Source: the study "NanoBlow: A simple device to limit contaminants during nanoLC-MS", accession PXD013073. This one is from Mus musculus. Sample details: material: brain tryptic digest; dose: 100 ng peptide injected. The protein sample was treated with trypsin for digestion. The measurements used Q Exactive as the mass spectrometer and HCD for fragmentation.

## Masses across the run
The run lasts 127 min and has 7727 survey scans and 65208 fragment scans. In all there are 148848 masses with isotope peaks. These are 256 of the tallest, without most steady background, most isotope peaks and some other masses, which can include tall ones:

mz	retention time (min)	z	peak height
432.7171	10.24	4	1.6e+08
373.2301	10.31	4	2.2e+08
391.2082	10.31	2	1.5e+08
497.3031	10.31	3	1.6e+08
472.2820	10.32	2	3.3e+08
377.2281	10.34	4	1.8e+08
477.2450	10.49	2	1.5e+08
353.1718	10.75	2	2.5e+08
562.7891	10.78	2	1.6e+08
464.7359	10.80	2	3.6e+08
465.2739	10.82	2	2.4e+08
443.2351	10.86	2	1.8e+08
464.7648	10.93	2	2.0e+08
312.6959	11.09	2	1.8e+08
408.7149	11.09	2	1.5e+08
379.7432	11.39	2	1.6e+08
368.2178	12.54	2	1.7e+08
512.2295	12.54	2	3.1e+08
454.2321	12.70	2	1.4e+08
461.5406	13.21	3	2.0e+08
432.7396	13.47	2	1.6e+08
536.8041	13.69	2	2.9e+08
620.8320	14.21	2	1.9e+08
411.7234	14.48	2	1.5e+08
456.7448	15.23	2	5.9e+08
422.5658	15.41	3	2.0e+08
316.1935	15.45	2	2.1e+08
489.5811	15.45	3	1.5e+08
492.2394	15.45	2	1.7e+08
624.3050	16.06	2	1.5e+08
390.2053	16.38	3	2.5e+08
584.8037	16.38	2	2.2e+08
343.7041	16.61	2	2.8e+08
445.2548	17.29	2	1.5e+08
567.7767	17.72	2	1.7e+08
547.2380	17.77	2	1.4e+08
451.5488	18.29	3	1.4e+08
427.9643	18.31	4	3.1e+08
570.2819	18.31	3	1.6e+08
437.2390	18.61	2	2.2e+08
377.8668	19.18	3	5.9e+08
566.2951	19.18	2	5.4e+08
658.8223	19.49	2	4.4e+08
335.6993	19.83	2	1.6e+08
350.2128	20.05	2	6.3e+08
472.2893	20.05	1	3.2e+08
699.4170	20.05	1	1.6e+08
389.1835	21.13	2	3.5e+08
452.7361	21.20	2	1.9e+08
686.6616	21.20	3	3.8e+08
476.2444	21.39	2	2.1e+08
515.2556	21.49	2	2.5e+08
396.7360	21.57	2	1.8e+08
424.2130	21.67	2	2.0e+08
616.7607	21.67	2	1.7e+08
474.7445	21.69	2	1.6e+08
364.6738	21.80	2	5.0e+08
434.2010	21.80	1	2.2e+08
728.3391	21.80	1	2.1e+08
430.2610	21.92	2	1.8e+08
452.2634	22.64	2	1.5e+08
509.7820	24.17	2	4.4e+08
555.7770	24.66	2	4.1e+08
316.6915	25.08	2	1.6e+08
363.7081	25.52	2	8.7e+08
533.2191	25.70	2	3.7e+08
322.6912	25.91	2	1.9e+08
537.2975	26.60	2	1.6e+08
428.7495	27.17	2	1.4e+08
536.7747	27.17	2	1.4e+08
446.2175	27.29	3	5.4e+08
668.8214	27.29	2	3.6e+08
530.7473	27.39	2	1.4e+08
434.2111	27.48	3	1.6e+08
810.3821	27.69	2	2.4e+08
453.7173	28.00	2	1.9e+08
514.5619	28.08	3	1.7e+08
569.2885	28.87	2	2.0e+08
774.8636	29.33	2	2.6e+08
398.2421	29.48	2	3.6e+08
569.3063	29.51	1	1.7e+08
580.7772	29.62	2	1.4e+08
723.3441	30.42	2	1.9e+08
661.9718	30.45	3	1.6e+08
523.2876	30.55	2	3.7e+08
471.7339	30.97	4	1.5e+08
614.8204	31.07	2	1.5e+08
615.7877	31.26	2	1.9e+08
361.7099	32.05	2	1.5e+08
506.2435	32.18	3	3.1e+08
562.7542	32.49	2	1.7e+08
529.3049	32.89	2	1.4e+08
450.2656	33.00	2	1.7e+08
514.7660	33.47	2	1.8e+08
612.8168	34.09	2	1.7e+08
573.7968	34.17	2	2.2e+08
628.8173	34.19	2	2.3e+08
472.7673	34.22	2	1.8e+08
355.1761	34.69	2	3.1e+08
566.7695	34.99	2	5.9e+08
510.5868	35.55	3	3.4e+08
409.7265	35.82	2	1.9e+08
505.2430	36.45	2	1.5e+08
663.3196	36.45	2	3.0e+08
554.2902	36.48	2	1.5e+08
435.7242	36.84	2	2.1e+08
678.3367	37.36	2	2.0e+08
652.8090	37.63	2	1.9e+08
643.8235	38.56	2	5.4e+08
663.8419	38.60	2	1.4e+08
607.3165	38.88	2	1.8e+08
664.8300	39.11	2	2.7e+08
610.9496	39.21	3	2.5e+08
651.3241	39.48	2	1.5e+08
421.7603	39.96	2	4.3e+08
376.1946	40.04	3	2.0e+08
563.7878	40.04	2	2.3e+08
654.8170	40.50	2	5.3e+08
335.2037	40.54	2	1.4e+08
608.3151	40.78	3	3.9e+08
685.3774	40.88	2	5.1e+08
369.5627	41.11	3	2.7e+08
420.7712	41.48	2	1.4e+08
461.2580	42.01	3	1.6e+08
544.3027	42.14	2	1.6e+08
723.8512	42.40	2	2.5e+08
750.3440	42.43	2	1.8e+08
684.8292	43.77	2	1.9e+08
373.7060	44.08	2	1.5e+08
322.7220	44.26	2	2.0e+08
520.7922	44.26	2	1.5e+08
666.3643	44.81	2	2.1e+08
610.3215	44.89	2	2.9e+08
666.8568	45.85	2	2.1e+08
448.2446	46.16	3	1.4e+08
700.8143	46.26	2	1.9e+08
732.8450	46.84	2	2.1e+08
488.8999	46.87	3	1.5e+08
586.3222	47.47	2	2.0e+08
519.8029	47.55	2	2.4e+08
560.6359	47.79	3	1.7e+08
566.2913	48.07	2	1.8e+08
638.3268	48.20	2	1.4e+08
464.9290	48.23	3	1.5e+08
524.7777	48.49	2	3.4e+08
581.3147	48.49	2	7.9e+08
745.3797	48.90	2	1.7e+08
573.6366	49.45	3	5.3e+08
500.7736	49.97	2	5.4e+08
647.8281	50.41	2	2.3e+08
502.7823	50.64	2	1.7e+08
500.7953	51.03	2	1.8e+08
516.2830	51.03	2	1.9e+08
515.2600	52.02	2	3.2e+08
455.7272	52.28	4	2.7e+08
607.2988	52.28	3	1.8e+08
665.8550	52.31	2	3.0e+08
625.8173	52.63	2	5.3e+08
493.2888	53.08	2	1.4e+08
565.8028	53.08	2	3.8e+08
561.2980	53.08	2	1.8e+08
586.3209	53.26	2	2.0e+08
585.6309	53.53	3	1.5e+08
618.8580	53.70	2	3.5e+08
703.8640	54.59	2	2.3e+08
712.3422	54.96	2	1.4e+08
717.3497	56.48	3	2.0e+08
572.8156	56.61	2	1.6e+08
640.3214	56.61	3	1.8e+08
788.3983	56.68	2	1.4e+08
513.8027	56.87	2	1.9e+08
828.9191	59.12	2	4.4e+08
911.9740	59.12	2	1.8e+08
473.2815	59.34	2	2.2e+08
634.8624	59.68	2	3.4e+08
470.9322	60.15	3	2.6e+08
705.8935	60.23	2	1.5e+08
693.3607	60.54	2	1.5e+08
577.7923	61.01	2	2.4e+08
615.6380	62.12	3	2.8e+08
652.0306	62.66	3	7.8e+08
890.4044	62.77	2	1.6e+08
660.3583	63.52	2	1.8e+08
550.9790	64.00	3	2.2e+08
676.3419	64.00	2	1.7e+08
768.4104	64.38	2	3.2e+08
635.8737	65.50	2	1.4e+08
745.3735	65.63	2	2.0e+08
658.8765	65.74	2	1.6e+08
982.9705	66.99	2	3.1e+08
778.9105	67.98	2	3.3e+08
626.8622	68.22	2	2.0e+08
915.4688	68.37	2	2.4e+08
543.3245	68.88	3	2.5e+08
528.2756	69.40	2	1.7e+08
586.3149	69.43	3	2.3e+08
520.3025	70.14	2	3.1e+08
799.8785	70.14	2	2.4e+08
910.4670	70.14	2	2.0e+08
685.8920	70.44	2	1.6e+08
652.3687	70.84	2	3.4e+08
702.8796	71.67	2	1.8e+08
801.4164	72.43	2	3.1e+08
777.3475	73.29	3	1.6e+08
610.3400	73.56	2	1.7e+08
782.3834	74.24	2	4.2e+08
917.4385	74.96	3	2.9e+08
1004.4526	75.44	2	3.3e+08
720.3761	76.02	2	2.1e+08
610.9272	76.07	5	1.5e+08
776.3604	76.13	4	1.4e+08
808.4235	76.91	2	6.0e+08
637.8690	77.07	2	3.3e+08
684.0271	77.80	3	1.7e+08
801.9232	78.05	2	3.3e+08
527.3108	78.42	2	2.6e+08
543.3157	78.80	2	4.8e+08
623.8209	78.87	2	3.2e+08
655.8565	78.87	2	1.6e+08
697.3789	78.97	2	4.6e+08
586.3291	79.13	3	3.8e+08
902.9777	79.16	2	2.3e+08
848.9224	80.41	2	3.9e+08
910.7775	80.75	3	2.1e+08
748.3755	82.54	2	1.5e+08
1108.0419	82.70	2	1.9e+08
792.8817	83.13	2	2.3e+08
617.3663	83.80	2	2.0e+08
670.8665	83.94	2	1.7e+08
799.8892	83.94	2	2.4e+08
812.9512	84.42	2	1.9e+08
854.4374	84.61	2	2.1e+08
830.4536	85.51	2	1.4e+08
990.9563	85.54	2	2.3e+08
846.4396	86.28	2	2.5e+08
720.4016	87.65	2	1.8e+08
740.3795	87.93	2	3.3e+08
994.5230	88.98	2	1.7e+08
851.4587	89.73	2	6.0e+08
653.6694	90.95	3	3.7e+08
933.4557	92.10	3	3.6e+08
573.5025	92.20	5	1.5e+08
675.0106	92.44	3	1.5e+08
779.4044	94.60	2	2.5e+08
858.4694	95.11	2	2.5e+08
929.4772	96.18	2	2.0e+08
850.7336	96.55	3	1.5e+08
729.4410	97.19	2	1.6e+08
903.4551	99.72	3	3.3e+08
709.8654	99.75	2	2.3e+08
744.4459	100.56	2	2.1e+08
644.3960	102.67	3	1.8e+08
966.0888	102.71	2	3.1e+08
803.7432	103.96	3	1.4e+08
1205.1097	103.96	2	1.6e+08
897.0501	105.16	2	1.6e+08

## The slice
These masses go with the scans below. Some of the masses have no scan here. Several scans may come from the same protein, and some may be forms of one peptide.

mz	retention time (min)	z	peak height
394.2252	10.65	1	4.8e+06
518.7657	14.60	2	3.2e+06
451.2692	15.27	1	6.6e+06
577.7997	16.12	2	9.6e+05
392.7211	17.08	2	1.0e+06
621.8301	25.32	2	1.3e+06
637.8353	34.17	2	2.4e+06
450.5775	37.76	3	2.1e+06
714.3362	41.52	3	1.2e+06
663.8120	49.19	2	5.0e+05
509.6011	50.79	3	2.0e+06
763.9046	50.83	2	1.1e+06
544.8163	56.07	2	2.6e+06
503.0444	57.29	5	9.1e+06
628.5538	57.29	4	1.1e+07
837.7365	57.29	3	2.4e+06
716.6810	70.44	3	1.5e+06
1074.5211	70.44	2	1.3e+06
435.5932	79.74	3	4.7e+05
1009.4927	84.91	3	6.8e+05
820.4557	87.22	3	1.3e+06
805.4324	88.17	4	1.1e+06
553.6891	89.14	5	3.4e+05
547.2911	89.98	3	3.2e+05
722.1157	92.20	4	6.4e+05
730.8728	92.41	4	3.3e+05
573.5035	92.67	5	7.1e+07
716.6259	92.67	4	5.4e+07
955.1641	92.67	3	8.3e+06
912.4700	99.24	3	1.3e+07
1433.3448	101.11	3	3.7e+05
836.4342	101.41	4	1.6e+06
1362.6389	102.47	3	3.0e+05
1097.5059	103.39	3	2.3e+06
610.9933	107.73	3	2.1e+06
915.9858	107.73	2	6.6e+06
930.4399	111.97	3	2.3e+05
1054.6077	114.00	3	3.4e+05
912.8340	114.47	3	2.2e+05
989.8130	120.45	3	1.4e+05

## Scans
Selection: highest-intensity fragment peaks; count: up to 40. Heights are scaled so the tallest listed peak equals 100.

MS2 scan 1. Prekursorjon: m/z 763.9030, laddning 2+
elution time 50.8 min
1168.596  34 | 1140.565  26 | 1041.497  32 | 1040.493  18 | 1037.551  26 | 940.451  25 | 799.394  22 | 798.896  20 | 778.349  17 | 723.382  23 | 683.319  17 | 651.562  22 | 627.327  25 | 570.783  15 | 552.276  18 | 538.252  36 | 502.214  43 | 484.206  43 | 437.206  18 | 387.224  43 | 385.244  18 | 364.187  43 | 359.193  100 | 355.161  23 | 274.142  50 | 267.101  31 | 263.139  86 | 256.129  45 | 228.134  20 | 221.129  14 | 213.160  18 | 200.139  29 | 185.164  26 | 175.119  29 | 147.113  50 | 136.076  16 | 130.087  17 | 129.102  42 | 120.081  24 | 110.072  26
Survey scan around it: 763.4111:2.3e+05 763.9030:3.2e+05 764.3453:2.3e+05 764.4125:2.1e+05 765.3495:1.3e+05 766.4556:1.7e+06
First choice: SSVLVTHAELMPDK (99%)
Source protein: DmX-like protein 2 (Dmxl2, Q8BPN8)
Ion assignments:
  147.113 y1 +K
  359.193 y3 +PD
  940.451 y8
  1041.497 y9 +T
  1140.565 y10 +V
  570.783 y10²⁺
  627.327 y11²⁺ +L
  274.142 b3 +SSV
  387.224 b4 +L
  1037.551 b10
  1168.596 b11 +M
  129.102 y1-H2O
  130.087 y1-NH3
  256.129 b3-H2O
  185.164 internal-VL-CO
  213.160 internal-VL
  110.072 immonium H

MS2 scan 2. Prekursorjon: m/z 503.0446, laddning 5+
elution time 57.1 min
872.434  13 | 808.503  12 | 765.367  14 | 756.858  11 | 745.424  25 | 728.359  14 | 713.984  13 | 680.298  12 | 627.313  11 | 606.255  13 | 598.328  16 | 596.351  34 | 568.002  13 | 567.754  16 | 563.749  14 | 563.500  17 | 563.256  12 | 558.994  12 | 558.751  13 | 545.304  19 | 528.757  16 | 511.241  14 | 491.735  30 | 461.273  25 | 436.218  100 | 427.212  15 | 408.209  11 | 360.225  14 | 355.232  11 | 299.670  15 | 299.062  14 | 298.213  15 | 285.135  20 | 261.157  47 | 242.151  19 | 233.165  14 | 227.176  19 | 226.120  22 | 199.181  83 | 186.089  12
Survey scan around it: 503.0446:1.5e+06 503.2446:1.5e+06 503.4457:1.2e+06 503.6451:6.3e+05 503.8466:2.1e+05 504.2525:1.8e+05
First choice: LIQFHFHWGSSDGQGSEHTVNK (90%)
Source protein: Carbonic anhydrase 2 (Ca2, P00920)
Ion assignments:
  261.157 y2 +NK
  360.225 y3 +V
  461.273 y4 +T
  598.328 y5 +H
  299.670 y5²⁺
  436.218 y8²⁺ +GSE
  528.757 y10²⁺ +GQ
  227.176 b2 +LI
  355.232 b3 +Q
  627.313 b10²⁺
  756.858 b13²⁺ +SDG
  427.212 y8-H2O²⁺
  491.735 y9-NH3²⁺
  199.181 a2
  186.089 internal-GQ
  242.151 internal-IQ
  285.135 internal-FH

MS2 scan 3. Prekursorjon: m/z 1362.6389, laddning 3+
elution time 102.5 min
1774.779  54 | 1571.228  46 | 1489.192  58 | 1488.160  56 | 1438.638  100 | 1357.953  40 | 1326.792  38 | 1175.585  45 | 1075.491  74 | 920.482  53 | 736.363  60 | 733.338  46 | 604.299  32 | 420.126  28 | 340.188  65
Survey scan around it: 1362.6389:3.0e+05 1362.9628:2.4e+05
First choice: M[Oxidation]EKLEGYWGEAQSLC[Carbamidomethyl]QAVDEHLRETQAQYQALER via the M+3 peak (25%); MEKLEGYW[Oxidation]GEAQSLC[Carbamidomethyl]QAVDEHLRETQAQYQALER via the M+3 peak (5%)
Source protein: Neurabin-2 (Ppp1r9b, Q6R891), if the peptide is right
Ion assignments for the first candidate:
  604.299 y10²⁺
  1438.638 b12
  1489.192 b25²⁺
  1774.779 y30-NH3²⁺

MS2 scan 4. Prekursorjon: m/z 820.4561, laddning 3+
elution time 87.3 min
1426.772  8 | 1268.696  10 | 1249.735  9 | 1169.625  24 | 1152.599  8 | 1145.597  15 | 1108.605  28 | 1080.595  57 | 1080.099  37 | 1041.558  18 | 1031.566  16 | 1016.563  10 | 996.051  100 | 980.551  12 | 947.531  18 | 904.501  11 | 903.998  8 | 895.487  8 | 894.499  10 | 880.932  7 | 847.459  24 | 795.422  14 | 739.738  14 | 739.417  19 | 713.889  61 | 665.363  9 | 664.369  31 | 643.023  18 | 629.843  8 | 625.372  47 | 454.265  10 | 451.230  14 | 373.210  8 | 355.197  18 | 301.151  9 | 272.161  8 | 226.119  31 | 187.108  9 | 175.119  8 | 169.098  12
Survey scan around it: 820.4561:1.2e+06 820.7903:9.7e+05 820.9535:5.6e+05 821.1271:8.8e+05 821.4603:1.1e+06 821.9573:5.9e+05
First choice: GSVGPAPSLSELDLRPPSPINLSR (90%)
Source protein: Proline-rich transmembrane protein 3 (Prrt3, Q6PE13)
Ion assignments:
  175.119 y1 +R
  980.551 y9
  1249.735 y11 +LR
  625.372 y11²⁺
  739.417 y13²⁺ +LD
  847.459 y15²⁺ +SE
  903.998 y16²⁺ +L
  947.531 y17²⁺ +S
  996.051 y18²⁺ +P
  1031.566 y19²⁺ +A
  1080.099 y20²⁺ +P
  1108.605 y21²⁺ +G
  301.151 b4
  795.422 y14-NH3²⁺
  895.487 y16-NH3²⁺
  226.119 b3-H2O
  451.230 b6-H2O
  169.098 internal-PA
  187.108 internal-SV
  904.501 y16²⁺ iso1
  1080.595 y20²⁺ iso1

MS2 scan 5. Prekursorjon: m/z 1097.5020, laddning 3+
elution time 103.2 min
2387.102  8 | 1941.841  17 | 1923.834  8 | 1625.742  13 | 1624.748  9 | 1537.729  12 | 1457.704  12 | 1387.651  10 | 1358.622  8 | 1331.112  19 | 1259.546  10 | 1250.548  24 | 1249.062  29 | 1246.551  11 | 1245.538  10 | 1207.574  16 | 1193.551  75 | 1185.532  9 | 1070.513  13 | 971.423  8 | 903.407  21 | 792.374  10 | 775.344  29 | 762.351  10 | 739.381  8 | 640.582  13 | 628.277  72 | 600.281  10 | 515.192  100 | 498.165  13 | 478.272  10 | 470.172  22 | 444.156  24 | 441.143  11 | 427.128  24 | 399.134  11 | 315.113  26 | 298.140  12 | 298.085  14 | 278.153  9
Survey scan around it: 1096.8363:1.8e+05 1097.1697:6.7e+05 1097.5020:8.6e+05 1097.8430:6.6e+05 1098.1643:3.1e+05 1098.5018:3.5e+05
First choice: FRC[Carbamidomethyl]KDC[Carbamidomethyl]SAAYDTLVELTVHM[Oxidation]NETGHYR via the M+1 peak (40%); FRC[Carbamidomethyl]KDC[Carbamidomethyl]SAAYDTLVELTVHM[Oxidation]N[Deamidated]ETGHYR (20%)
Source protein: Teashirt homolog 3 (Tshz3, Q8CGV9) (or a close relative), if the peptide is right
Ion assignments for the first candidate:
  762.351 y6
  1259.546 b10
  1207.574 b20²⁺

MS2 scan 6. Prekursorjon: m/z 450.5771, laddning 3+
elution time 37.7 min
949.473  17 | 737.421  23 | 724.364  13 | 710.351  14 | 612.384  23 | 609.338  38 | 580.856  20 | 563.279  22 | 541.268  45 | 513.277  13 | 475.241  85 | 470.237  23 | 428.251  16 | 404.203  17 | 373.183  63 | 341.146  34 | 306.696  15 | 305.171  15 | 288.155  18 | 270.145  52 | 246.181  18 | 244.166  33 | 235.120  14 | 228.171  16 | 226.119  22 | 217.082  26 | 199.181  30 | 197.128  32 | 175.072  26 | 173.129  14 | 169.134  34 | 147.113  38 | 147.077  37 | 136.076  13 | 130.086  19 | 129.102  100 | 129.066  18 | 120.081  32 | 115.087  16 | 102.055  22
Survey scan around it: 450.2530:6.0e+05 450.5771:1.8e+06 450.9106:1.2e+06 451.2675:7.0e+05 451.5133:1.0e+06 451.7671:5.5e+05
First choice: SSIIPQDPHEVK (99%)
Source protein: DmX-like protein 2 (Dmxl2, Q8BPN8)
Ion assignments:
  147.113 y1 +K
  246.181 y2 +V
  609.338 y5 +PHE
  305.171 y5²⁺
  724.364 y6 +D
  949.473 y8 +PQ
  475.241 y8²⁺
  175.072 b2 +SS
  288.155 b3 +I
  129.102 y1-H2O
  130.086 y1-NH3
  228.171 y2-H2O
  270.145 b3-H2O
  147.077 a2
  341.146 internal-PQD
  102.055 immonium E

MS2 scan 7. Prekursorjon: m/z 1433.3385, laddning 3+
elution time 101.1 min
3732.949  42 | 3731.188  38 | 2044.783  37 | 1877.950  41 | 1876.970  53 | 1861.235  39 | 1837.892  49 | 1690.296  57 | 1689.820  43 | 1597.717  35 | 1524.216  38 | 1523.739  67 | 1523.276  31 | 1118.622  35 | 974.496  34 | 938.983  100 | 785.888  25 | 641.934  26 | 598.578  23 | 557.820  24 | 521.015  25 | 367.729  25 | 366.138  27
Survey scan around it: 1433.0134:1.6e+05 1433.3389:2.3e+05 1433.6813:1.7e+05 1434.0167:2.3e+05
First choice: EMDSC[Carbamidomethyl]PVVGEFPSQN[Deamidated]DINLSEAPPLPQPEVIHNMTEFK via the M+1 peak (25%); EMDSC[Carbamidomethyl]PVVGEFPSQNDIN[Deamidated]LSEAPPLPQPEVIHNMTEFK via the M+1 peak (25%); EMDSC[Carbamidomethyl]PVVGEFPSQ[Deamidated]NDINLSEAPPLPQPEVIHNMTEFK via the M+1 peak (5%)
Source protein: Insulin-degrading enzyme (Ide, Q9JHR7), if the peptide is right
Ion assignments for the first candidate:
  1876.970 y16
  938.983 y16²⁺
  974.496 y17²⁺ +A
  1523.739 y27²⁺
  1690.296 y30²⁺ +GEF
  1837.892 y33²⁺ +PVV

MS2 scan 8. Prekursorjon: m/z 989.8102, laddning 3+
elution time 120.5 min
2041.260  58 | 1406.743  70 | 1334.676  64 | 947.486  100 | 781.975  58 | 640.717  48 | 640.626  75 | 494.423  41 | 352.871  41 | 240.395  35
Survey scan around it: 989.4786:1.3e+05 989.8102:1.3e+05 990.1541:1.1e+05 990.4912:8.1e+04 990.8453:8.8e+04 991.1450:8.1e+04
First choice: TLGFDWIMMFMEEHLHPTTVTAAMR via the M+2 peak (60%)
Source protein: WD repeat and FYVE domain-containing protein 3 (Wdfy3, Q6VNB8), if the peptide is right
Ion assignments:
  947.486 y9
  1334.676 y12 +HLH

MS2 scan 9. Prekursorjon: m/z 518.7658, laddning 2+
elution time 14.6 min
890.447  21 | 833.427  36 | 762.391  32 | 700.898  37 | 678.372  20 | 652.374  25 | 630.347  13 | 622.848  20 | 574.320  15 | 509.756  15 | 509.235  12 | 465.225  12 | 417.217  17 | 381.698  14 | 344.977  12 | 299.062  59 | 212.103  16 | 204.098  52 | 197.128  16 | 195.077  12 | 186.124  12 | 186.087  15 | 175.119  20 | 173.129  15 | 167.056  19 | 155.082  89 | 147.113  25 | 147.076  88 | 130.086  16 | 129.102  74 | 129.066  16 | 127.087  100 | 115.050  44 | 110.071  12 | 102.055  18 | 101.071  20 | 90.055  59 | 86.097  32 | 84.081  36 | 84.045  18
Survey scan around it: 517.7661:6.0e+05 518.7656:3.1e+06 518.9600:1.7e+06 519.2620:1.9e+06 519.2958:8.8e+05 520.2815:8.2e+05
First choice: KGPGPGGPGGAGGA (85%)
Source protein: Neurogranin (Nrgn, P60761)
Ion assignments:
  90.055 y1 +A
  147.076 y2 +G
  204.098 y3 +G
  186.124 b2 +KG
  762.391 b10
  381.698 b10²⁺
  833.427 b11 +A
  417.217 b11²⁺
  890.447 b12 +G
  129.066 y2-H2O
  186.087 y3-H2O
  509.756 p-H2O²⁺
  212.103 internal-GPG
  84.081 immonium K-NH3

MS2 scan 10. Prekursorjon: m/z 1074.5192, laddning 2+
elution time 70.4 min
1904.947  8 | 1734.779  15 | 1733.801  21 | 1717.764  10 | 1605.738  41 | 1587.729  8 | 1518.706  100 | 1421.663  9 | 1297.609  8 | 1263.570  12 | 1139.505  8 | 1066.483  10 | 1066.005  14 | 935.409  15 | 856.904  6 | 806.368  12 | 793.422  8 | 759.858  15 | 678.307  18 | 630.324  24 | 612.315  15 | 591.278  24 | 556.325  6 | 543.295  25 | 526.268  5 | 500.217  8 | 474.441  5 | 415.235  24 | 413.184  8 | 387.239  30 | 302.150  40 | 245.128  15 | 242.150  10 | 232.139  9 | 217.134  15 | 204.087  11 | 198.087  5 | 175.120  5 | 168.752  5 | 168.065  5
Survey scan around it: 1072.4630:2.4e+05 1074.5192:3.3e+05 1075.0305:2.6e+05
First choice: PFGIQSPGTSQIEQSPMMGR (99%)
Source protein: Synaptopodin (Synpo, Q8CC35)
Ion assignments:
  175.120 y1 +R
  232.139 y2 +G
  591.278 y5 +PMM
  678.307 y6 +S
  806.368 y7 +Q
  935.409 y8 +E
  1263.570 y11 +SQI
  1421.663 y13 +GT
  1518.706 y14 +P
  759.858 y14²⁺
  1605.738 y15 +S
  1733.801 y16 +Q
  245.128 b2 +PF
  302.150 b3 +G
  415.235 b4 +I
  543.295 b5 +Q
  630.324 b6 +S
  1587.729 y15-H2O
  526.268 b5-NH3
  612.315 b6-H2O
  217.134 a2
  387.239 a4
  1066.005 p-NH3²⁺
  242.150 internal-IQ

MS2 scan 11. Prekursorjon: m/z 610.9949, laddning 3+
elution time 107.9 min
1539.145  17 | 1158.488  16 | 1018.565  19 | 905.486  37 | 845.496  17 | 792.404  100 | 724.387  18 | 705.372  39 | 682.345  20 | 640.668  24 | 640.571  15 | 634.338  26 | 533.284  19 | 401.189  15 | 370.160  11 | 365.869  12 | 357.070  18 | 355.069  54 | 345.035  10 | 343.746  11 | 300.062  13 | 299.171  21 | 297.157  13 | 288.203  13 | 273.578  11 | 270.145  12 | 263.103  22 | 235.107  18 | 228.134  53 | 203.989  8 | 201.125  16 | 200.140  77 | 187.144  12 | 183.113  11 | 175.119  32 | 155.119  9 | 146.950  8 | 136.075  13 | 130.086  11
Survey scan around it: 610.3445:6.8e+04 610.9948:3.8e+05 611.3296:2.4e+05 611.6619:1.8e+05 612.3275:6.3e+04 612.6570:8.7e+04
First choice: NIANPTAMLLSATNMLR (99%)
Source protein: Isocitrate dehydrogenase [NAD] subunit, mitochondrial (Idh3b, Q91VA7)
Ion assignments:
  175.119 y1 +R
  288.203 y2 +L
  533.284 y4 +NM
  634.338 y5 +T
  705.372 y6 +A
  792.404 y7 +S
  905.486 y8 +L
  1018.565 y9 +L
  228.134 b2 +NI
  299.171 b3 +A
  682.345 b7
  200.140 a2
  183.113 internal-LS-H2O
  201.125 internal-LS
  270.145 internal-PTA

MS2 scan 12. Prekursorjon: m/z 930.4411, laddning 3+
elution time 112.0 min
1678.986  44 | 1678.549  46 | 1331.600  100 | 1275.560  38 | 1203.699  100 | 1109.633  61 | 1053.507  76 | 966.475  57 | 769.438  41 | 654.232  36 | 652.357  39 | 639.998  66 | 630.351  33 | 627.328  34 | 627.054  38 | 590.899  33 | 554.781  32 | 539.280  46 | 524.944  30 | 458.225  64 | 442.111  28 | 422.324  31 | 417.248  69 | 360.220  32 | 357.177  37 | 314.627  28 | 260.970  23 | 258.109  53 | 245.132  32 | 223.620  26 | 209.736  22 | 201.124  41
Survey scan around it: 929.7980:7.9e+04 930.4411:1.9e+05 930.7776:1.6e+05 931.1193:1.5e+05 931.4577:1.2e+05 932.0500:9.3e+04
First choice: SIQEVLVEMTDGGVDYSFEC[Carbamidomethyl]IGNVK (90%)
Source protein: Alcohol dehydrogenase class-3 (Adh5, P28474)
Ion assignments:
  417.248 y4
  966.475 y8
  1053.507 y9 +S
  1331.600 y11 +DY
  201.124 b2 +SI
  458.225 b4 +QE
  539.280 b5-H2O
  357.177 internal-QEV

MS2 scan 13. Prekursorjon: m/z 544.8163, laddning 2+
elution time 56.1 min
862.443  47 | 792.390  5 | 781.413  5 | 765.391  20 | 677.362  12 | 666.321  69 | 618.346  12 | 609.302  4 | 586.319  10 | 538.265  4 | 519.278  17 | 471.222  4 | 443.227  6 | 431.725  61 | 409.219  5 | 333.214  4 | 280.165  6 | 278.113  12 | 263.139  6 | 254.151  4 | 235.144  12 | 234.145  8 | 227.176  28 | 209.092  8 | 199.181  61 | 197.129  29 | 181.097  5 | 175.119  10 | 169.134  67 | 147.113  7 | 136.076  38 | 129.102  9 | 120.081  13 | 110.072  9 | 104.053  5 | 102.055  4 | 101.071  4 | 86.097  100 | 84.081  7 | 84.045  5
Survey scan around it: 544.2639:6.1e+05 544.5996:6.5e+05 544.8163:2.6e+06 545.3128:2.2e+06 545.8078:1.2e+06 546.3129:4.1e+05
First choice: ILPVGAESFR (99%)
Source protein: Gamma-enolase (Eno2, P17183)
Ion assignments:
  175.119 y1 +R
  409.219 y3 +SF
  538.265 y4 +E
  609.302 y5 +A
  666.321 y6 +G
  765.391 y7 +V
  862.443 y8 +P
  431.725 y8²⁺
  227.176 b2 +IL
  199.181 a2
  169.134 internal-PV-CO
  197.129 internal-PV
  254.151 internal-PVG
  84.045 immonium E-H2O
  86.097 immonium L/I
  102.055 immonium E
  120.081 immonium F

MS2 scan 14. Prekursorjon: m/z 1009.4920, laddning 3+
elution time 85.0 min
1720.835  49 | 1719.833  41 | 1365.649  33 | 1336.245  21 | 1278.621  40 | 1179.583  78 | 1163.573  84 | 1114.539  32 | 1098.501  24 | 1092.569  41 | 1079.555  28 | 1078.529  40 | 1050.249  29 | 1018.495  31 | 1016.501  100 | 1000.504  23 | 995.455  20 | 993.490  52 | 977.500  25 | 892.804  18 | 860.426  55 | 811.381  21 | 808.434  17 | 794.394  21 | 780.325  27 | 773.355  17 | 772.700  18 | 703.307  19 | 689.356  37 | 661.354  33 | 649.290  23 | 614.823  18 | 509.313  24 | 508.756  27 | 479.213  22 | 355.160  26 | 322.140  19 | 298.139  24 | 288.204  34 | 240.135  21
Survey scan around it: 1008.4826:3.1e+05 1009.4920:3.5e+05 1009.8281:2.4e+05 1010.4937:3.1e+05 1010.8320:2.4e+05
First choice: DSLYTSMPALAGVPAADSVTTSTQTEAAAAK via the M+1 peak (60%)
Source protein: Adhesion G protein-coupled receptor L3 (Adgrl3, Q80TS3), if the peptide is right
Ion assignments:
  661.354 y7
  977.500 y10 +STQ
  1078.529 y11 +T
  1179.583 y12 +T
  1719.833 y18
  860.426 y18²⁺
  479.213 b4
  298.139 b3-H2O
  649.290 b6-H2O
  780.325 b7-H2O
  240.135 internal-PAA
  355.160 internal-PAAD
  1720.835 y18 iso1

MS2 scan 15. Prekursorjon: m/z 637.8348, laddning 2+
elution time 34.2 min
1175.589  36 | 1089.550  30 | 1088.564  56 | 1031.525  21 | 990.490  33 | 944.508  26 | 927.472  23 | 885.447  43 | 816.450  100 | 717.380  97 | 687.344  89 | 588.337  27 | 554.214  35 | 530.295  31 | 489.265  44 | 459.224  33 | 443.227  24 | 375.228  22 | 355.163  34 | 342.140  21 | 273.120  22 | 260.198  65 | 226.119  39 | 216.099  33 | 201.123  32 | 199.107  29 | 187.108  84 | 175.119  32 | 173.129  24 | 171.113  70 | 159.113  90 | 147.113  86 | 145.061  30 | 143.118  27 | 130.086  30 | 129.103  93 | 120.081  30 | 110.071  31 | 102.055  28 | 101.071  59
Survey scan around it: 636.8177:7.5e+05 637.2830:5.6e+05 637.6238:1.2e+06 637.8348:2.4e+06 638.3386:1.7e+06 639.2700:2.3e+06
First choice: VSGSQVEVNDIK (99%)
Source protein: SLIT-ROBO Rho GTPase-activating protein 2 (Srgap2, Q91Z67) (or a close relative)
Ion assignments:
  147.113 y1 +K
  260.198 y2 +I
  375.228 y3 +D
  489.265 y4 +N
  588.337 y5 +V
  717.380 y6 +E
  816.450 y7 +V
  944.508 y8 +Q
  1088.564 y10 +GS
  1175.589 y11 +S
  187.108 b2 +VS
  459.224 b5 +GSQ
  129.103 y1-H2O
  130.086 y1-NH3
  927.472 y8-NH3
  226.119 b3-H2O
  159.113 a2
  145.061 internal-SG
  216.099 internal-SQ
  273.120 internal-GSQ
  101.071 immonium Q
  102.055 immonium E

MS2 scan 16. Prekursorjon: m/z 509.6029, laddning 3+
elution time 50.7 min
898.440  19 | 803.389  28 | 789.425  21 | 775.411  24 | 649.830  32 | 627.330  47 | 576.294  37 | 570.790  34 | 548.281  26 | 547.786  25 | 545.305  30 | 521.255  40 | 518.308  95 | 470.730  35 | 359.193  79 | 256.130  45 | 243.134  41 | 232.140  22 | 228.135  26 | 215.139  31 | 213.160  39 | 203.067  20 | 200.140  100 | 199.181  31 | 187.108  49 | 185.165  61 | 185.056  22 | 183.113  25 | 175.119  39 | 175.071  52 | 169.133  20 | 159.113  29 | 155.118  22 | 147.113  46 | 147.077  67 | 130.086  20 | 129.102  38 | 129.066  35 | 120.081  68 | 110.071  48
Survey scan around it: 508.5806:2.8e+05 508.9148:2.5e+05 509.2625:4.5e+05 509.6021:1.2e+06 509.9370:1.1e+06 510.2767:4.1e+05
The same neutral mass as scan 1, at another charge and at about the same time. Shared peaks include scan 1's y1, y3, y10²⁺ and y11²⁺.
First choice: SSVLVTHAELMPDK (99%)
Source protein: DmX-like protein 2 (Dmxl2, Q8BPN8)
Ion assignments:
  147.113 y1 +K
  359.193 y3 +PD
  803.389 y7
  470.730 y8²⁺ +H
  521.255 y9²⁺ +T
  570.790 y10²⁺ +V
  627.330 y11²⁺ +L
  175.071 b2 +SS
  129.102 y1-H2O
  130.086 y1-NH3
  256.130 b3-H2O
  147.077 a2
  110.071 immonium H

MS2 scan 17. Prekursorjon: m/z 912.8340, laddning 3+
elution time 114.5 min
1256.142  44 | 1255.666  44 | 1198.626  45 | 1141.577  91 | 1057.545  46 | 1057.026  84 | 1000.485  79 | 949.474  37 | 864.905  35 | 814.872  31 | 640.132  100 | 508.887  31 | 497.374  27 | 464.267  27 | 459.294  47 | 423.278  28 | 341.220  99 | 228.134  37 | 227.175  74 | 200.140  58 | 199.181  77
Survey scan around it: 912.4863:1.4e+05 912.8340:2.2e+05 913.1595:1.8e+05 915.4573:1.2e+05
First choice: unidentified

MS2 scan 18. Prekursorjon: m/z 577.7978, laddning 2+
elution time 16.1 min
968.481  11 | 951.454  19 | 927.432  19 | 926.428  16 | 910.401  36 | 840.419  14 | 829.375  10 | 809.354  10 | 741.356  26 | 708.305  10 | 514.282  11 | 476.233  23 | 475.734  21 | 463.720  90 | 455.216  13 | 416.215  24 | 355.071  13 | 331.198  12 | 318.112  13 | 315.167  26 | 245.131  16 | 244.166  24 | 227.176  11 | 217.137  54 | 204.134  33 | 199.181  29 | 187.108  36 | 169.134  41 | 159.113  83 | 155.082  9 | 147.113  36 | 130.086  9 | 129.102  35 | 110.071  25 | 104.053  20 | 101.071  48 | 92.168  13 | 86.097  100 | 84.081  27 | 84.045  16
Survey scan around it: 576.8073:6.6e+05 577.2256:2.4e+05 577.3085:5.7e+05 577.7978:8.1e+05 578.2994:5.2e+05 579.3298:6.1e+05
First choice: SVQVSTHPDGK (99%)
Source protein: Elongator complex protein 1 (Elp1, Q7TT37)
Ion assignments:
  147.113 y1 +K
  204.134 y2 +G
  416.215 y4 +PD
  741.356 y7 +STH
  840.419 y8 +V
  968.481 y9 +Q
  187.108 b2 +SV
  315.167 b3 +Q
  951.454 b9
  476.233 b9²⁺
  129.102 y1-H2O
  130.086 y1-NH3
  475.734 y9-H2O²⁺
  159.113 a2
  84.045 immonium Q-NH3
  84.081 immonium K-NH3
  101.071 immonium Q
  110.071 immonium H

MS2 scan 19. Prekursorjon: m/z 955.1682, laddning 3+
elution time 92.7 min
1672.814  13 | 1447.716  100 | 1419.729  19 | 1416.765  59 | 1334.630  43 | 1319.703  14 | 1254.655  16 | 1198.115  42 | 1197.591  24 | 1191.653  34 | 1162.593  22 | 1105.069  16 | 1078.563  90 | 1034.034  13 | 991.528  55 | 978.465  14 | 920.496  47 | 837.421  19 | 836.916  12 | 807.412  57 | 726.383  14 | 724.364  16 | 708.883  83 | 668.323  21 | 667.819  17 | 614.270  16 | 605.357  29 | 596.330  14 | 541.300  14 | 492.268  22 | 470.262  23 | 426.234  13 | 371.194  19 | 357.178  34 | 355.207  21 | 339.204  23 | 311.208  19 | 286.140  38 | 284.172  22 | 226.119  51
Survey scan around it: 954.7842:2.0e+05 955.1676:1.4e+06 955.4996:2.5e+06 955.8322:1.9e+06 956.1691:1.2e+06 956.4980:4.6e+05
First choice: VADALANAAGHLDDLPGALSALSDLHAHK (99%)
Source protein: Alpha globin 1 (Hba-a1, Q91VB8)
Ion assignments:
  284.172 y2 +HK
  355.207 y3 +A
  492.268 y4 +H
  605.357 y5 +L
  807.412 y7 +SD
  920.496 y8 +L
  991.528 y9 +A
  1078.563 y10 +S
  1191.653 y11 +L
  596.330 y11²⁺
  1319.703 y13 +GA
  1416.765 y14 +P
  708.883 y14²⁺
  1034.034 y20²⁺
  1105.069 y22²⁺ +AA
  286.140 b3 +VAD
  357.178 b4 +A
  470.262 b5 +L
  541.300 b6 +A
  726.383 b8 +NA
  1334.630 b14
  667.819 b14²⁺
  1447.716 b15 +L
  724.364 b15²⁺
  1672.814 b18 +PGA
  836.916 b18²⁺
  837.421 b10-NH3
  1419.729 a15
  226.119 internal-PGA
  339.204 internal-LPGA
  371.194 internal-ADAL
  426.234 internal-PGALS
  668.323 b14²⁺ iso1

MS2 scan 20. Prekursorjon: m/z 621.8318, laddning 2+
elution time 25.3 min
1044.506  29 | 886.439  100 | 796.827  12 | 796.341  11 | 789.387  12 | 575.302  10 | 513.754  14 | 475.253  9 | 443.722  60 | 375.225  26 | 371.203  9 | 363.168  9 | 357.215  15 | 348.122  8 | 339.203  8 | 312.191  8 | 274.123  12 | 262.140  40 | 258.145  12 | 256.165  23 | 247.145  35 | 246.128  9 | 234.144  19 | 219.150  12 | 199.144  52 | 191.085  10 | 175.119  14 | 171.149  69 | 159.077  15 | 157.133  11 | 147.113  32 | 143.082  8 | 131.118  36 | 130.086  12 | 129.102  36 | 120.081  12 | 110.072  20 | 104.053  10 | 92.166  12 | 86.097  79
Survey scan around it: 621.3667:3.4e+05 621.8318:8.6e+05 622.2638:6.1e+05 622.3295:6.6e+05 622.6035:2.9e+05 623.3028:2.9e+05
First choice: VVGTPGGSEVGQR (90%)
Source protein: Amyloid-beta A4 precursor protein-binding family A member 1 (Apba1, B2RUJ5)
Ion assignments:
  175.119 y1 +R
  789.387 y8
  886.439 y9 +P
  443.722 y9²⁺
  1044.506 y11 +GT
  199.144 b2 +VV
  256.165 b3 +G
  357.215 b4 +T
  513.754 y11-H2O²⁺
  339.203 b4-H2O
  171.149 a2
  159.077 internal-GT
  258.145 internal-VGT

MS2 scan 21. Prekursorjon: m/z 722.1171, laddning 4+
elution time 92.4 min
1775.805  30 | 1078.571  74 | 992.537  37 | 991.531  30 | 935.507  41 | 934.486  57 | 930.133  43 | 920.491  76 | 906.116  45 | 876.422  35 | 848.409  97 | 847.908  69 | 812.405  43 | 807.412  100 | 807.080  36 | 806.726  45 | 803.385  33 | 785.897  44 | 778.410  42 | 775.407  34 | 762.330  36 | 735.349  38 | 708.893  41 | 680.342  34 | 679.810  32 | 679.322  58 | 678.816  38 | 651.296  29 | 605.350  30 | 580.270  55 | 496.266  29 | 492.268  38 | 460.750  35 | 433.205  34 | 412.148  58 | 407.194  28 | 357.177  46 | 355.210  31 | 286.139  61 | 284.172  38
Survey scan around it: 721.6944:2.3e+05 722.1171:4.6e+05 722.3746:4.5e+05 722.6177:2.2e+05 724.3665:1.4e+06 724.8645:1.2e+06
Relative to scan 19, this peptide measures about 21.96 Da heavier. Shared peaks include scan 19's y3, y4, y5, y7, y8, y9, y10 and y14²⁺. Shifted by that mass, divided by the ion's charge: scan 19's b15²⁺ to 735.349, b18²⁺ to 847.908.
First choice: VADALANAAGHLDDLPGALSALSDLHAHK, carrying a sodium ion in place of a proton (+21.982 Da) at an undetermined site (90%)
Source protein: Alpha globin 1 (Hba-a1, Q91VB8)
Ion assignments:
  284.172 y2 +HK
  355.210 y3 +A
  492.268 y4 +H
  605.350 y5 +L
  807.412 y7 +SD
  920.491 y8 +L
  460.750 y8²⁺
  991.531 y9 +A
  496.266 y9²⁺
  1078.571 y10 +S
  708.893 y14²⁺
  286.139 b3 +VAD
  357.177 b4 +A
  678.816 b14²⁺
  735.349 b15²⁺ +L
  812.405 b17²⁺ +PG
  847.908 b18²⁺ +A
  803.385 b17-H2O²⁺
  679.322 b14²⁺ iso1
  848.409 b18²⁺ iso1
  992.537 y9 iso1

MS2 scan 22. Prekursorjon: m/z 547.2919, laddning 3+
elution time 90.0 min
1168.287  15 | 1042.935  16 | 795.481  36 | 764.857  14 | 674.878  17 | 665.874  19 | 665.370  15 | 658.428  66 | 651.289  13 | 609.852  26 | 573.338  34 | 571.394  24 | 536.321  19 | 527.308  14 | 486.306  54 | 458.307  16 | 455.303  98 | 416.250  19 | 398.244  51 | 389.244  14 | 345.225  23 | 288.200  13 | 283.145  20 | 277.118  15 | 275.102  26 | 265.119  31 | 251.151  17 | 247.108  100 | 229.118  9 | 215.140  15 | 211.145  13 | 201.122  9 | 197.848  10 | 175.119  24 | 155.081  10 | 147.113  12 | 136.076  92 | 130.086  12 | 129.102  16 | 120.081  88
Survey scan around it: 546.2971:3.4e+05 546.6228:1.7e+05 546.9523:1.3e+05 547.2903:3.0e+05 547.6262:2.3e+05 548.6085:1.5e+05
First choice: EYEFYLHSLLGLR (99%)
Source protein: Zinc transporter ZIP12 (Slc39a12, Q5FWH7)
Ion assignments:
  175.119 y1 +R
  288.200 y2 +L
  345.225 y3 +G
  458.307 y4 +L
  571.394 y5 +L
  658.428 y6 +S
  795.481 y7 +H
  398.244 y7²⁺
  536.321 y9²⁺ +YL
  609.852 y10²⁺ +F
  389.244 y7-H2O²⁺
  527.308 y9-H2O²⁺
  665.370 y11-H2O²⁺
  665.874 y11-NH3²⁺
  275.102 b2-H2O
  265.119 a2
  201.122 internal-SL
  251.151 internal-LH
  277.118 internal-EF
  120.081 immonium F
  136.076 immonium Y

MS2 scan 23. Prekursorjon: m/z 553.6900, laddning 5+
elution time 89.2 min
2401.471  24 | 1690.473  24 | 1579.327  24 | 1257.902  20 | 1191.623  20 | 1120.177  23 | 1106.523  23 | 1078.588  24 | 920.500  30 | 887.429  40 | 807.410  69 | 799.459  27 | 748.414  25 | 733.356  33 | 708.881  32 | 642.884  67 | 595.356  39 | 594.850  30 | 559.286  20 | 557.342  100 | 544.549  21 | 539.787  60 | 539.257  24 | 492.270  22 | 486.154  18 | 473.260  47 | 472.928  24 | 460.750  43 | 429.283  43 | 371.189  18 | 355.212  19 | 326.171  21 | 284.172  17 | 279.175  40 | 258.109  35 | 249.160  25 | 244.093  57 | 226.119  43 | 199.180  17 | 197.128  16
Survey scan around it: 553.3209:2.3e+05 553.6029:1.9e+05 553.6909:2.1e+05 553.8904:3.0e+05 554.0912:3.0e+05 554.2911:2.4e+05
Against scan 19, the neutral mass is about 99.07 Da lighter. Shared peaks include that scan's y2, y3, y4, y7, y8 and y14²⁺. Shifted by that mass: scan 19's b4 to 258.109 (b3 here), b5 to 371.189 (b4 here).
First choice: ADALANAAGHLDDLPGALSALSDLHAHK (90%)
Source protein: Alpha globin 1 (Hba-a1, Q91VB8)
Ion assignments:
  284.172 y2 +HK
  355.212 y3 +A
  492.270 y4 +H
  807.410 y7 +SDL
  920.500 y8 +L
  460.750 y8²⁺
  539.787 y10²⁺ +SA
  708.881 y14²⁺
  472.928 y14³⁺
  258.109 b3 +ADA
  371.189 b4 +L
  887.429 b19²⁺
  539.257 b6-NH3
  226.119 internal-PGA
  326.171 internal-DLP

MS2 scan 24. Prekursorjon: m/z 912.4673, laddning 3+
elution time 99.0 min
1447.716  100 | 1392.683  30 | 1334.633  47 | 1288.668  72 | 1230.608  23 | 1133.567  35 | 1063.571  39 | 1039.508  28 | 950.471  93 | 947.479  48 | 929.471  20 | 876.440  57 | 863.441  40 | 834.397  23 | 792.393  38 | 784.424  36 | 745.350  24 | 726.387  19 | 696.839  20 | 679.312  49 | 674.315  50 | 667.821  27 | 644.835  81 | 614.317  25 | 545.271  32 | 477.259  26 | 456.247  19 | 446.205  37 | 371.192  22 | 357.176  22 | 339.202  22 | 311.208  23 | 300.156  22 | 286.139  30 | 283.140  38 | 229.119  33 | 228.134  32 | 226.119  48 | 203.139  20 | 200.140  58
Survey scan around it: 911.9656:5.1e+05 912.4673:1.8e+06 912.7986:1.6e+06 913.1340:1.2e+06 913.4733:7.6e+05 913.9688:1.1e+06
Relative to scan 19, the neutral mass is about 128.10 Da lighter. Shared peaks include scan 19's b3, b4, b8, b14, b14²⁺ and b15. Moved by the same mass: that scan's y5 to 477.259 (y4 here), y7 to 679.312 (y6 here), y8 to 792.393 (y7 here), y9 to 863.441 (y8 here), y10 to 950.471 (y9 here).
First choice: VADALANAAGHLDDLPGALSALSDLHAH (90%)
Source protein: Alpha globin 1 (Hba-a1, Q91VB8)
Ion assignments:
  477.259 y4
  679.312 y6 +SD
  792.393 y7 +L
  863.441 y8 +A
  950.471 y9 +S
  1288.668 y13
  644.835 y13²⁺
  1133.567 y23²⁺
  286.139 b3 +VAD
  357.176 b4 +A
  726.387 b8
  1334.633 b14
  667.821 b14²⁺
  1447.716 b15 +L
  226.119 internal-PGA
  229.119 internal-LD
  300.156 internal-DAL
  339.202 internal-LPGA
  371.192 internal-ADAL

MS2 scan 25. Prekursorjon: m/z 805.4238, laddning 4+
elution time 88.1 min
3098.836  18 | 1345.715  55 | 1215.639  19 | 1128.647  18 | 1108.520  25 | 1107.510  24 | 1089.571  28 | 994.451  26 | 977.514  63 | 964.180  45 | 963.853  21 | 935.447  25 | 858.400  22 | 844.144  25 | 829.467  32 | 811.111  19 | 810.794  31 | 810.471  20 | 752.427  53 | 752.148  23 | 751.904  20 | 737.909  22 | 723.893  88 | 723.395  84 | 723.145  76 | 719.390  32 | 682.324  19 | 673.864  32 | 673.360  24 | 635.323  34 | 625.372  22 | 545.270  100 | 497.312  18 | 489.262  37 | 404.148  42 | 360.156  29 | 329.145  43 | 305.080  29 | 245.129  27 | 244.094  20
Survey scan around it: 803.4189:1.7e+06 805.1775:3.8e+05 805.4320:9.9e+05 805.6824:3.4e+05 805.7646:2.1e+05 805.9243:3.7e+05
First choice: AAADPFDTSSGSVQ[Deamidated]LIAIKPSALPVVHPASDR (55%); AAADPFDTSSGSVQLIAIKPSALPVVHPASDR via the M+1 peak (25%)
Source protein: RIKEN cDNA D430041D05 gene (D430041D05Rik, A0A2R8VKG2), if the peptide is right
Ion assignments for the first candidate:
  545.270 y5
  682.324 y6 +H
  977.514 y9 +PVV
  489.262 y9²⁺
  1345.715 y13
  673.360 y13²⁺
  829.467 y16²⁺ +AIK
  1128.647 y22²⁺
  810.794 y24³⁺ +SS
  964.180 y28³⁺
  752.148 y29⁴⁺ +D
  329.145 b4
  360.156 y3-NH3
  673.864 y13²⁺ iso1

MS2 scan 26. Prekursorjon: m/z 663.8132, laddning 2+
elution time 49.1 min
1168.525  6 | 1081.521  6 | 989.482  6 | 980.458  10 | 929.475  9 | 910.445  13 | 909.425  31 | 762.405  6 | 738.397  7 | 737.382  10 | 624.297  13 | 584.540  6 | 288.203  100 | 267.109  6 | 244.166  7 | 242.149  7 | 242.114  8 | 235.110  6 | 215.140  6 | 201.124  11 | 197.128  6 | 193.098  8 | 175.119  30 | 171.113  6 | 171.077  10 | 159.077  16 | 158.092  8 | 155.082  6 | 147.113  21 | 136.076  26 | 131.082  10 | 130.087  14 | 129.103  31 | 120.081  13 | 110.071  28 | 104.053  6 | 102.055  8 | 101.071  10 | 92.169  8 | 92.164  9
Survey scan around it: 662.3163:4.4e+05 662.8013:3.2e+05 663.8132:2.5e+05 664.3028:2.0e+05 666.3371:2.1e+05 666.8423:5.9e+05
First choice: SASTAGDIAC[Carbamidomethyl]AFR (99%)
Source protein: SLIT-ROBO Rho GTPase-activating protein 2 (Srgap2, Q91Z67)
Ion assignments:
  175.119 y1 +R
  624.297 y5
  737.382 y6 +I
  909.425 y8 +GD
  980.458 y9 +A
  1081.521 y10 +T
  1168.525 y11 +S
  159.077 b2 +SA
  158.092 y1-NH3
  131.082 a2
  120.081 immonium F

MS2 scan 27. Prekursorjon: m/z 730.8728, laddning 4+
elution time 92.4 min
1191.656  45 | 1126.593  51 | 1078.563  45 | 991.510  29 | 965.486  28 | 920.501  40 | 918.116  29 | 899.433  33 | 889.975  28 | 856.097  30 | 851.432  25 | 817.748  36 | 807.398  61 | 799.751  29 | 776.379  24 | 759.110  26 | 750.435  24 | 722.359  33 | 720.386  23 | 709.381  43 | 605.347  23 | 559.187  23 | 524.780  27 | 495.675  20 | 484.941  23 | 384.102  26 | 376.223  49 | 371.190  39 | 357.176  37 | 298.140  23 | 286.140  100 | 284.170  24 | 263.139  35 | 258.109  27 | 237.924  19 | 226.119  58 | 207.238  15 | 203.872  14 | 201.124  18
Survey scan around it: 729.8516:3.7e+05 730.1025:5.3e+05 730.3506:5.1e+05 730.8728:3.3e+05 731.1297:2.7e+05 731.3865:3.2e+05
First choice: VADALANAAGH[Carbamidomethyl]LDDLPGALSALSDLHAHK (35%)
Source protein: Alpha globin 1 (Hba-a1, Q91VB8), if the peptide is right
Ion assignments:
  284.170 y2 +HK
  605.347 y5 +LHA
  720.386 y6 +D
  807.398 y7 +S
  920.501 y8 +L
  1078.563 y10 +SA
  1191.656 y11 +L
  817.748 y24³⁺
  286.140 b3 +VAD
  357.176 b4 +A
  965.486 b20²⁺
  856.097 b26³⁺
  226.119 internal-PGA
  258.109 internal-ADA
  371.190 internal-ADAL

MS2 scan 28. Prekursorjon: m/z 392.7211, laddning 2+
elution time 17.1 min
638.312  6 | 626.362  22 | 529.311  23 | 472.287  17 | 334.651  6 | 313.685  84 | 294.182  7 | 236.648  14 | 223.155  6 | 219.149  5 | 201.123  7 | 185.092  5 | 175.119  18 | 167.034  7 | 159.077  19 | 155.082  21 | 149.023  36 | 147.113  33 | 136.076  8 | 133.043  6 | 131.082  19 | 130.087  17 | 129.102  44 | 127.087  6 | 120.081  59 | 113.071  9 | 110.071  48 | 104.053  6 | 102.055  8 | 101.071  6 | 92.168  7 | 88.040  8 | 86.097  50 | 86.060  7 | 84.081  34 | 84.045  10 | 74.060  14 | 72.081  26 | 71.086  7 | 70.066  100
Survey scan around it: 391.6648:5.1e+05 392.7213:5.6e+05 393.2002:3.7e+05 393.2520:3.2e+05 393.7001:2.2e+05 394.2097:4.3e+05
First choice: GTPGPTVR (95%)
Source protein: Calpain-5 (Capn5, O08688)
Ion assignments:
  175.119 y1 +R
  472.287 y4 +PTV
  236.648 y4²⁺
  529.311 y5 +G
  626.362 y6 +P
  313.685 y6²⁺
  159.077 b2 +GT
  131.082 a2
  127.087 internal-PG-CO
  155.082 internal-PG
  201.123 internal-TV
  70.066 immonium P
  72.081 immonium V
  74.060 immonium T

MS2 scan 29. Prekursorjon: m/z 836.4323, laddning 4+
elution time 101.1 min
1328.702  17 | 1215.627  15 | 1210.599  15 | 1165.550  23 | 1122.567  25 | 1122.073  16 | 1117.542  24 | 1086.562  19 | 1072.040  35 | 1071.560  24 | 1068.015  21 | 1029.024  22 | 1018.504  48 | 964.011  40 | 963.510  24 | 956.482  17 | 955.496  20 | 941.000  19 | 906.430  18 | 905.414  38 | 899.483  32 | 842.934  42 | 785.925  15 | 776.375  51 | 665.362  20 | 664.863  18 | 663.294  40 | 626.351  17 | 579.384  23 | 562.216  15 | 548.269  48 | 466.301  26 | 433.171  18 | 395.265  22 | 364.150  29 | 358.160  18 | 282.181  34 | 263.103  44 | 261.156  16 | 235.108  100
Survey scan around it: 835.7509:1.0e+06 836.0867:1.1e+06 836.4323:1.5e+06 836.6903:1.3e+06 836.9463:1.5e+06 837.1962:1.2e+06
First choice: IAPALISSGISVVEQEKLDNLM[Oxidation]LELDGTENK (90%)
Source protein: Gamma-enolase (Eno2, P17183)
Ion assignments:
  261.156 y2 +NK
  548.269 y5 +GTE
  663.294 y6 +D
  776.375 y7 +L
  905.414 y8 +E
  1018.504 y9 +L
  1165.550 y10 +M[Oxidation]
  1068.015 y18²⁺
  1117.542 y19²⁺ +V
  1210.599 y21²⁺ +SV
  282.181 b3 +IAP
  466.301 b5 +AL
  579.384 b6 +I
  358.160 internal-ELD
  395.265 internal-PALI

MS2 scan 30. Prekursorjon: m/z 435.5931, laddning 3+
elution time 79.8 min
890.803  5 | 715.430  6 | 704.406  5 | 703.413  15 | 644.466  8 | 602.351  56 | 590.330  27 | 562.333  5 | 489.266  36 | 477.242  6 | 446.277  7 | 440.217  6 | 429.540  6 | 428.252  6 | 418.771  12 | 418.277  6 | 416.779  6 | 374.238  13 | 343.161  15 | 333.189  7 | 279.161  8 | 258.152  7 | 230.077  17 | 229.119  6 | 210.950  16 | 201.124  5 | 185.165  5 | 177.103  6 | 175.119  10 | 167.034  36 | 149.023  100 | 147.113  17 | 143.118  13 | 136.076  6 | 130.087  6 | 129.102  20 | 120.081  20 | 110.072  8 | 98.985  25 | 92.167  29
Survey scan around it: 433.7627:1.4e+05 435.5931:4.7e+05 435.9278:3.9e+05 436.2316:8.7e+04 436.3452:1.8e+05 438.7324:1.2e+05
First choice: KGFLSGLLDNIK (99%)
Source protein: Mitochondrial import inner membrane translocase subunit TIM44 (Timm44, O35857)
Ion assignments:
  147.113 y1 +K
  374.238 y3 +NI
  489.266 y4 +D
  602.351 y5 +L
  715.430 y6 +L
  333.189 b3 +KGF
  446.277 b4 +L
  590.330 b6 +SG
  703.413 b7 +L
  129.102 y1-H2O
  130.087 y1-NH3
  258.152 b5-H2O²⁺
  562.333 a6
  343.161 internal-LDN
  120.081 immonium F

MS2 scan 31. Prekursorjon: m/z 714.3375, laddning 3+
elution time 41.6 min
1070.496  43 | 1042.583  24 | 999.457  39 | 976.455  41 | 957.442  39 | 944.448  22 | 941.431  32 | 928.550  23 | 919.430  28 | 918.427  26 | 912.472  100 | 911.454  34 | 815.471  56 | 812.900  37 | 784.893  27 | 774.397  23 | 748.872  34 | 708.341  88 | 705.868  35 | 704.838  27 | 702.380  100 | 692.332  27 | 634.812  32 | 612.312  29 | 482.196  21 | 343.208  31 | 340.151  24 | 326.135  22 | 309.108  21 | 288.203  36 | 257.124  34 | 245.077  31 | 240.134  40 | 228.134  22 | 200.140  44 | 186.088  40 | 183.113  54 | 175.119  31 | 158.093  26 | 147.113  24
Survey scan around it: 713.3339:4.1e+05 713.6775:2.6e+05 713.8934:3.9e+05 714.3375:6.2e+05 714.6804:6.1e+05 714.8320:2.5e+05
First choice: QVDSSGAIDTQQHEEVELR (90%)
Source protein: Ankyrin-1 (Ank1, Q02357)
Ion assignments:
  175.119 y1 +R
  288.203 y2 +L
  774.397 y6
  911.454 y7 +H
  634.812 y10²⁺ +TQQ
  692.332 y11²⁺ +D
  748.872 y12²⁺ +I
  812.900 y14²⁺ +GA
  957.442 y17²⁺ +DSS
  228.134 b2 +QV
  158.093 y1-NH3
  326.135 b3-NH3
  200.140 a2
  708.341 p-H2O³⁺

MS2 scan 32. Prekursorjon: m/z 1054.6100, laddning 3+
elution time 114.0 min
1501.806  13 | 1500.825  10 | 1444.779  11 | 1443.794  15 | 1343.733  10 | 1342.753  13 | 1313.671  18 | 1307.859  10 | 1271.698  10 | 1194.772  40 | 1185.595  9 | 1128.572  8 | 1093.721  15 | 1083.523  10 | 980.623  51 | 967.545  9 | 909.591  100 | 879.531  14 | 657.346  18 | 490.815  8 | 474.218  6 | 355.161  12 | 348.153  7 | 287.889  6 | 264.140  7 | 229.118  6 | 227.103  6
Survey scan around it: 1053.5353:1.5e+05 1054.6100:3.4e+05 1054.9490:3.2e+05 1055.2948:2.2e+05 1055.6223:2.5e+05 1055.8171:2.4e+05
First choice: KPEIAQVIASYAATGPEQLTLAPGQLILIR (90%)
Source protein: Intersectin-1 (Itsn1, Q9Z0R4)
Ion assignments:
  909.591 y8
  980.623 y9 +A
  490.815 y9²⁺
  1093.721 y10 +L
  1194.772 y11 +T
  1307.859 y12 +L
  879.531 b8
  1271.698 b12
  1342.753 b13 +A
  1443.794 b14 +T
  1500.825 b15 +G
  227.103 internal-PE
  355.161 internal-PEQ

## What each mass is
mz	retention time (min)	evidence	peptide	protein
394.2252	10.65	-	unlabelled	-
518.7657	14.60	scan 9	KGPGPGGPGGAGGA	Nrgn
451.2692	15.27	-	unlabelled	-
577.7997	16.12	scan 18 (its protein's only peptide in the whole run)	SVQVSTHPDGK	Elp1 (rests on one peptide)
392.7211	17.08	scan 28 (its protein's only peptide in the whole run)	GTPGPTVR	Capn5 (rests on one peptide)
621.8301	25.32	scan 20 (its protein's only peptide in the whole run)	VVGTPGGSEVGQR	Apba1 (rests on one peptide)
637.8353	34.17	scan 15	VSGSQVEVNDIK	Srgap2 (or a close relative)
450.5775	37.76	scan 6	SSIIPQDPHEVK	Dmxl2
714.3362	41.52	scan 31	QVDSSGAIDTQQHEEVELR	Ank1
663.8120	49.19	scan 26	SASTAGDIAC[Carbamidomethyl]AFR	Srgap2
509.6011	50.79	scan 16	SSVLVTHAELMPDK	Dmxl2
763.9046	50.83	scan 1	SSVLVTHAELMPDK	Dmxl2
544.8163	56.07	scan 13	ILPVGAESFR	Eno2
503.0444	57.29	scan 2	LIQFHFHWGSSDGQGSEHTVNK	Ca2
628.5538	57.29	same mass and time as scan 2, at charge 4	LIQFHFHWGSSDGQGSEHTVNK	Ca2
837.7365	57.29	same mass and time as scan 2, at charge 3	LIQFHFHWGSSDGQGSEHTVNK	Ca2
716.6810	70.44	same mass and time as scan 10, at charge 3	PFGIQSPGTSQIEQSPMMGR	Synpo
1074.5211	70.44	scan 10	PFGIQSPGTSQIEQSPMMGR	Synpo
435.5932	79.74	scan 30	KGFLSGLLDNIK	Timm44
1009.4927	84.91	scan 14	DSLYTSMPALAGVPAADSVTTSTQTEAAAAK via the M+1 peak (uncertain)	Adgrl3, if the peptide is right
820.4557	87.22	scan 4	GSVGPAPSLSELDLRPPSPINLSR	Prrt3
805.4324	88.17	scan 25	AAADPFDTSSGSVQ[Deamidated]LIAIKPSALPVVHPASDR (uncertain)	RIKEN cDNA D430041D05 gene (A0A2R8VKG2), if the peptide is right
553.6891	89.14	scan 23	ADALANAAGHLDDLPGALSALSDLHAHK	Hba-a1
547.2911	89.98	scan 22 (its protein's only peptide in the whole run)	EYEFYLHSLLGLR	Slc39a12 (rests on one peptide)
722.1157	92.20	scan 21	VADALANAAGHLDDLPGALSALSDLHAHK plus a sodium ion in place of a proton (+21.982 Da), site not determined	Hba-a1
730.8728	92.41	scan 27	VADALANAAGH[Carbamidomethyl]LDDLPGALSALSDLHAHK (only a guess)	Hba-a1, if the peptide is right
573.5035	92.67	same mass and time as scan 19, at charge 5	VADALANAAGHLDDLPGALSALSDLHAHK	Hba-a1
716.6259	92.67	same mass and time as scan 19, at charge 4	VADALANAAGHLDDLPGALSALSDLHAHK	Hba-a1
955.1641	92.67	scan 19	VADALANAAGHLDDLPGALSALSDLHAHK	Hba-a1
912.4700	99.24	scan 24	VADALANAAGHLDDLPGALSALSDLHAH	Hba-a1
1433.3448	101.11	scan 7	EMDSC[Carbamidomethyl]PVVGEFPSQN[Deamidated]DINLSEAPPLPQPEVIHNMTEFK via the M+1 peak (only a guess)	Ide, if the peptide is right
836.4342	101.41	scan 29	IAPALISSGISVVEQEKLDNLM[Oxidation]LELDGTENK	Eno2
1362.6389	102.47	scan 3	M[Oxidation]EKLEGYWGEAQSLC[Carbamidomethyl]QAVDEHLRETQAQYQALER via the M+3 peak (only a guess)	Ppp1r9b, if the peptide is right
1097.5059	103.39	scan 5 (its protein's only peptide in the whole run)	FRC[Carbamidomethyl]KDC[Carbamidomethyl]SAAYDTLVELTVHM[Oxidation]NETGHYR via the M+1 peak (only a guess)	Tshz3 (or a close relative), if the peptide is right (rests on one peptide)
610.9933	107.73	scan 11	NIANPTAMLLSATNMLR	Idh3b
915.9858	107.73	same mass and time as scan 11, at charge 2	NIANPTAMLLSATNMLR	Idh3b
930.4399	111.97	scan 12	SIQEVLVEMTDGGVDYSFEC[Carbamidomethyl]IGNVK	Adh5
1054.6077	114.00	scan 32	KPEIAQVIASYAATGPEQLTLAPGQLILIR	Itsn1
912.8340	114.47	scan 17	unlabelled	-
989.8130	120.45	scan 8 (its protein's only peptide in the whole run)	TLGFDWIMMFMEEHLHPTTVTAAMR via the M+2 peak (uncertain)	Wdfy3, if the peptide is right (rests on one peptide)

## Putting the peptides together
- Scans 1, 6 and 16: 2 peptides of DmX-like protein 2 (Dmxl2, Q8BPN8). These scans cover residues 205-216 and 325-338 of its 3032 residues.
- Scans 13 and 29: 2 peptides of Gamma-enolase (Eno2, P17183). These scans cover residues 73-103 and 170-179 of its 434 residues.
- Scans 15 and 26: 2 peptides of SLIT-ROBO Rho GTPase-activating protein 2 (Srgap2, Q91Z67). These scans cover residues 528-539 and 1011-1023 of its 1071 residues. 1 of the peptides could also come from a close relative.
- Scans 19, 21, 23 and 24: 3 peptides of Alpha globin 1 (Hba-a1, Q91VB8). These scans cover residues 63-91 of its 142 residues. Scan 27 may belong here too.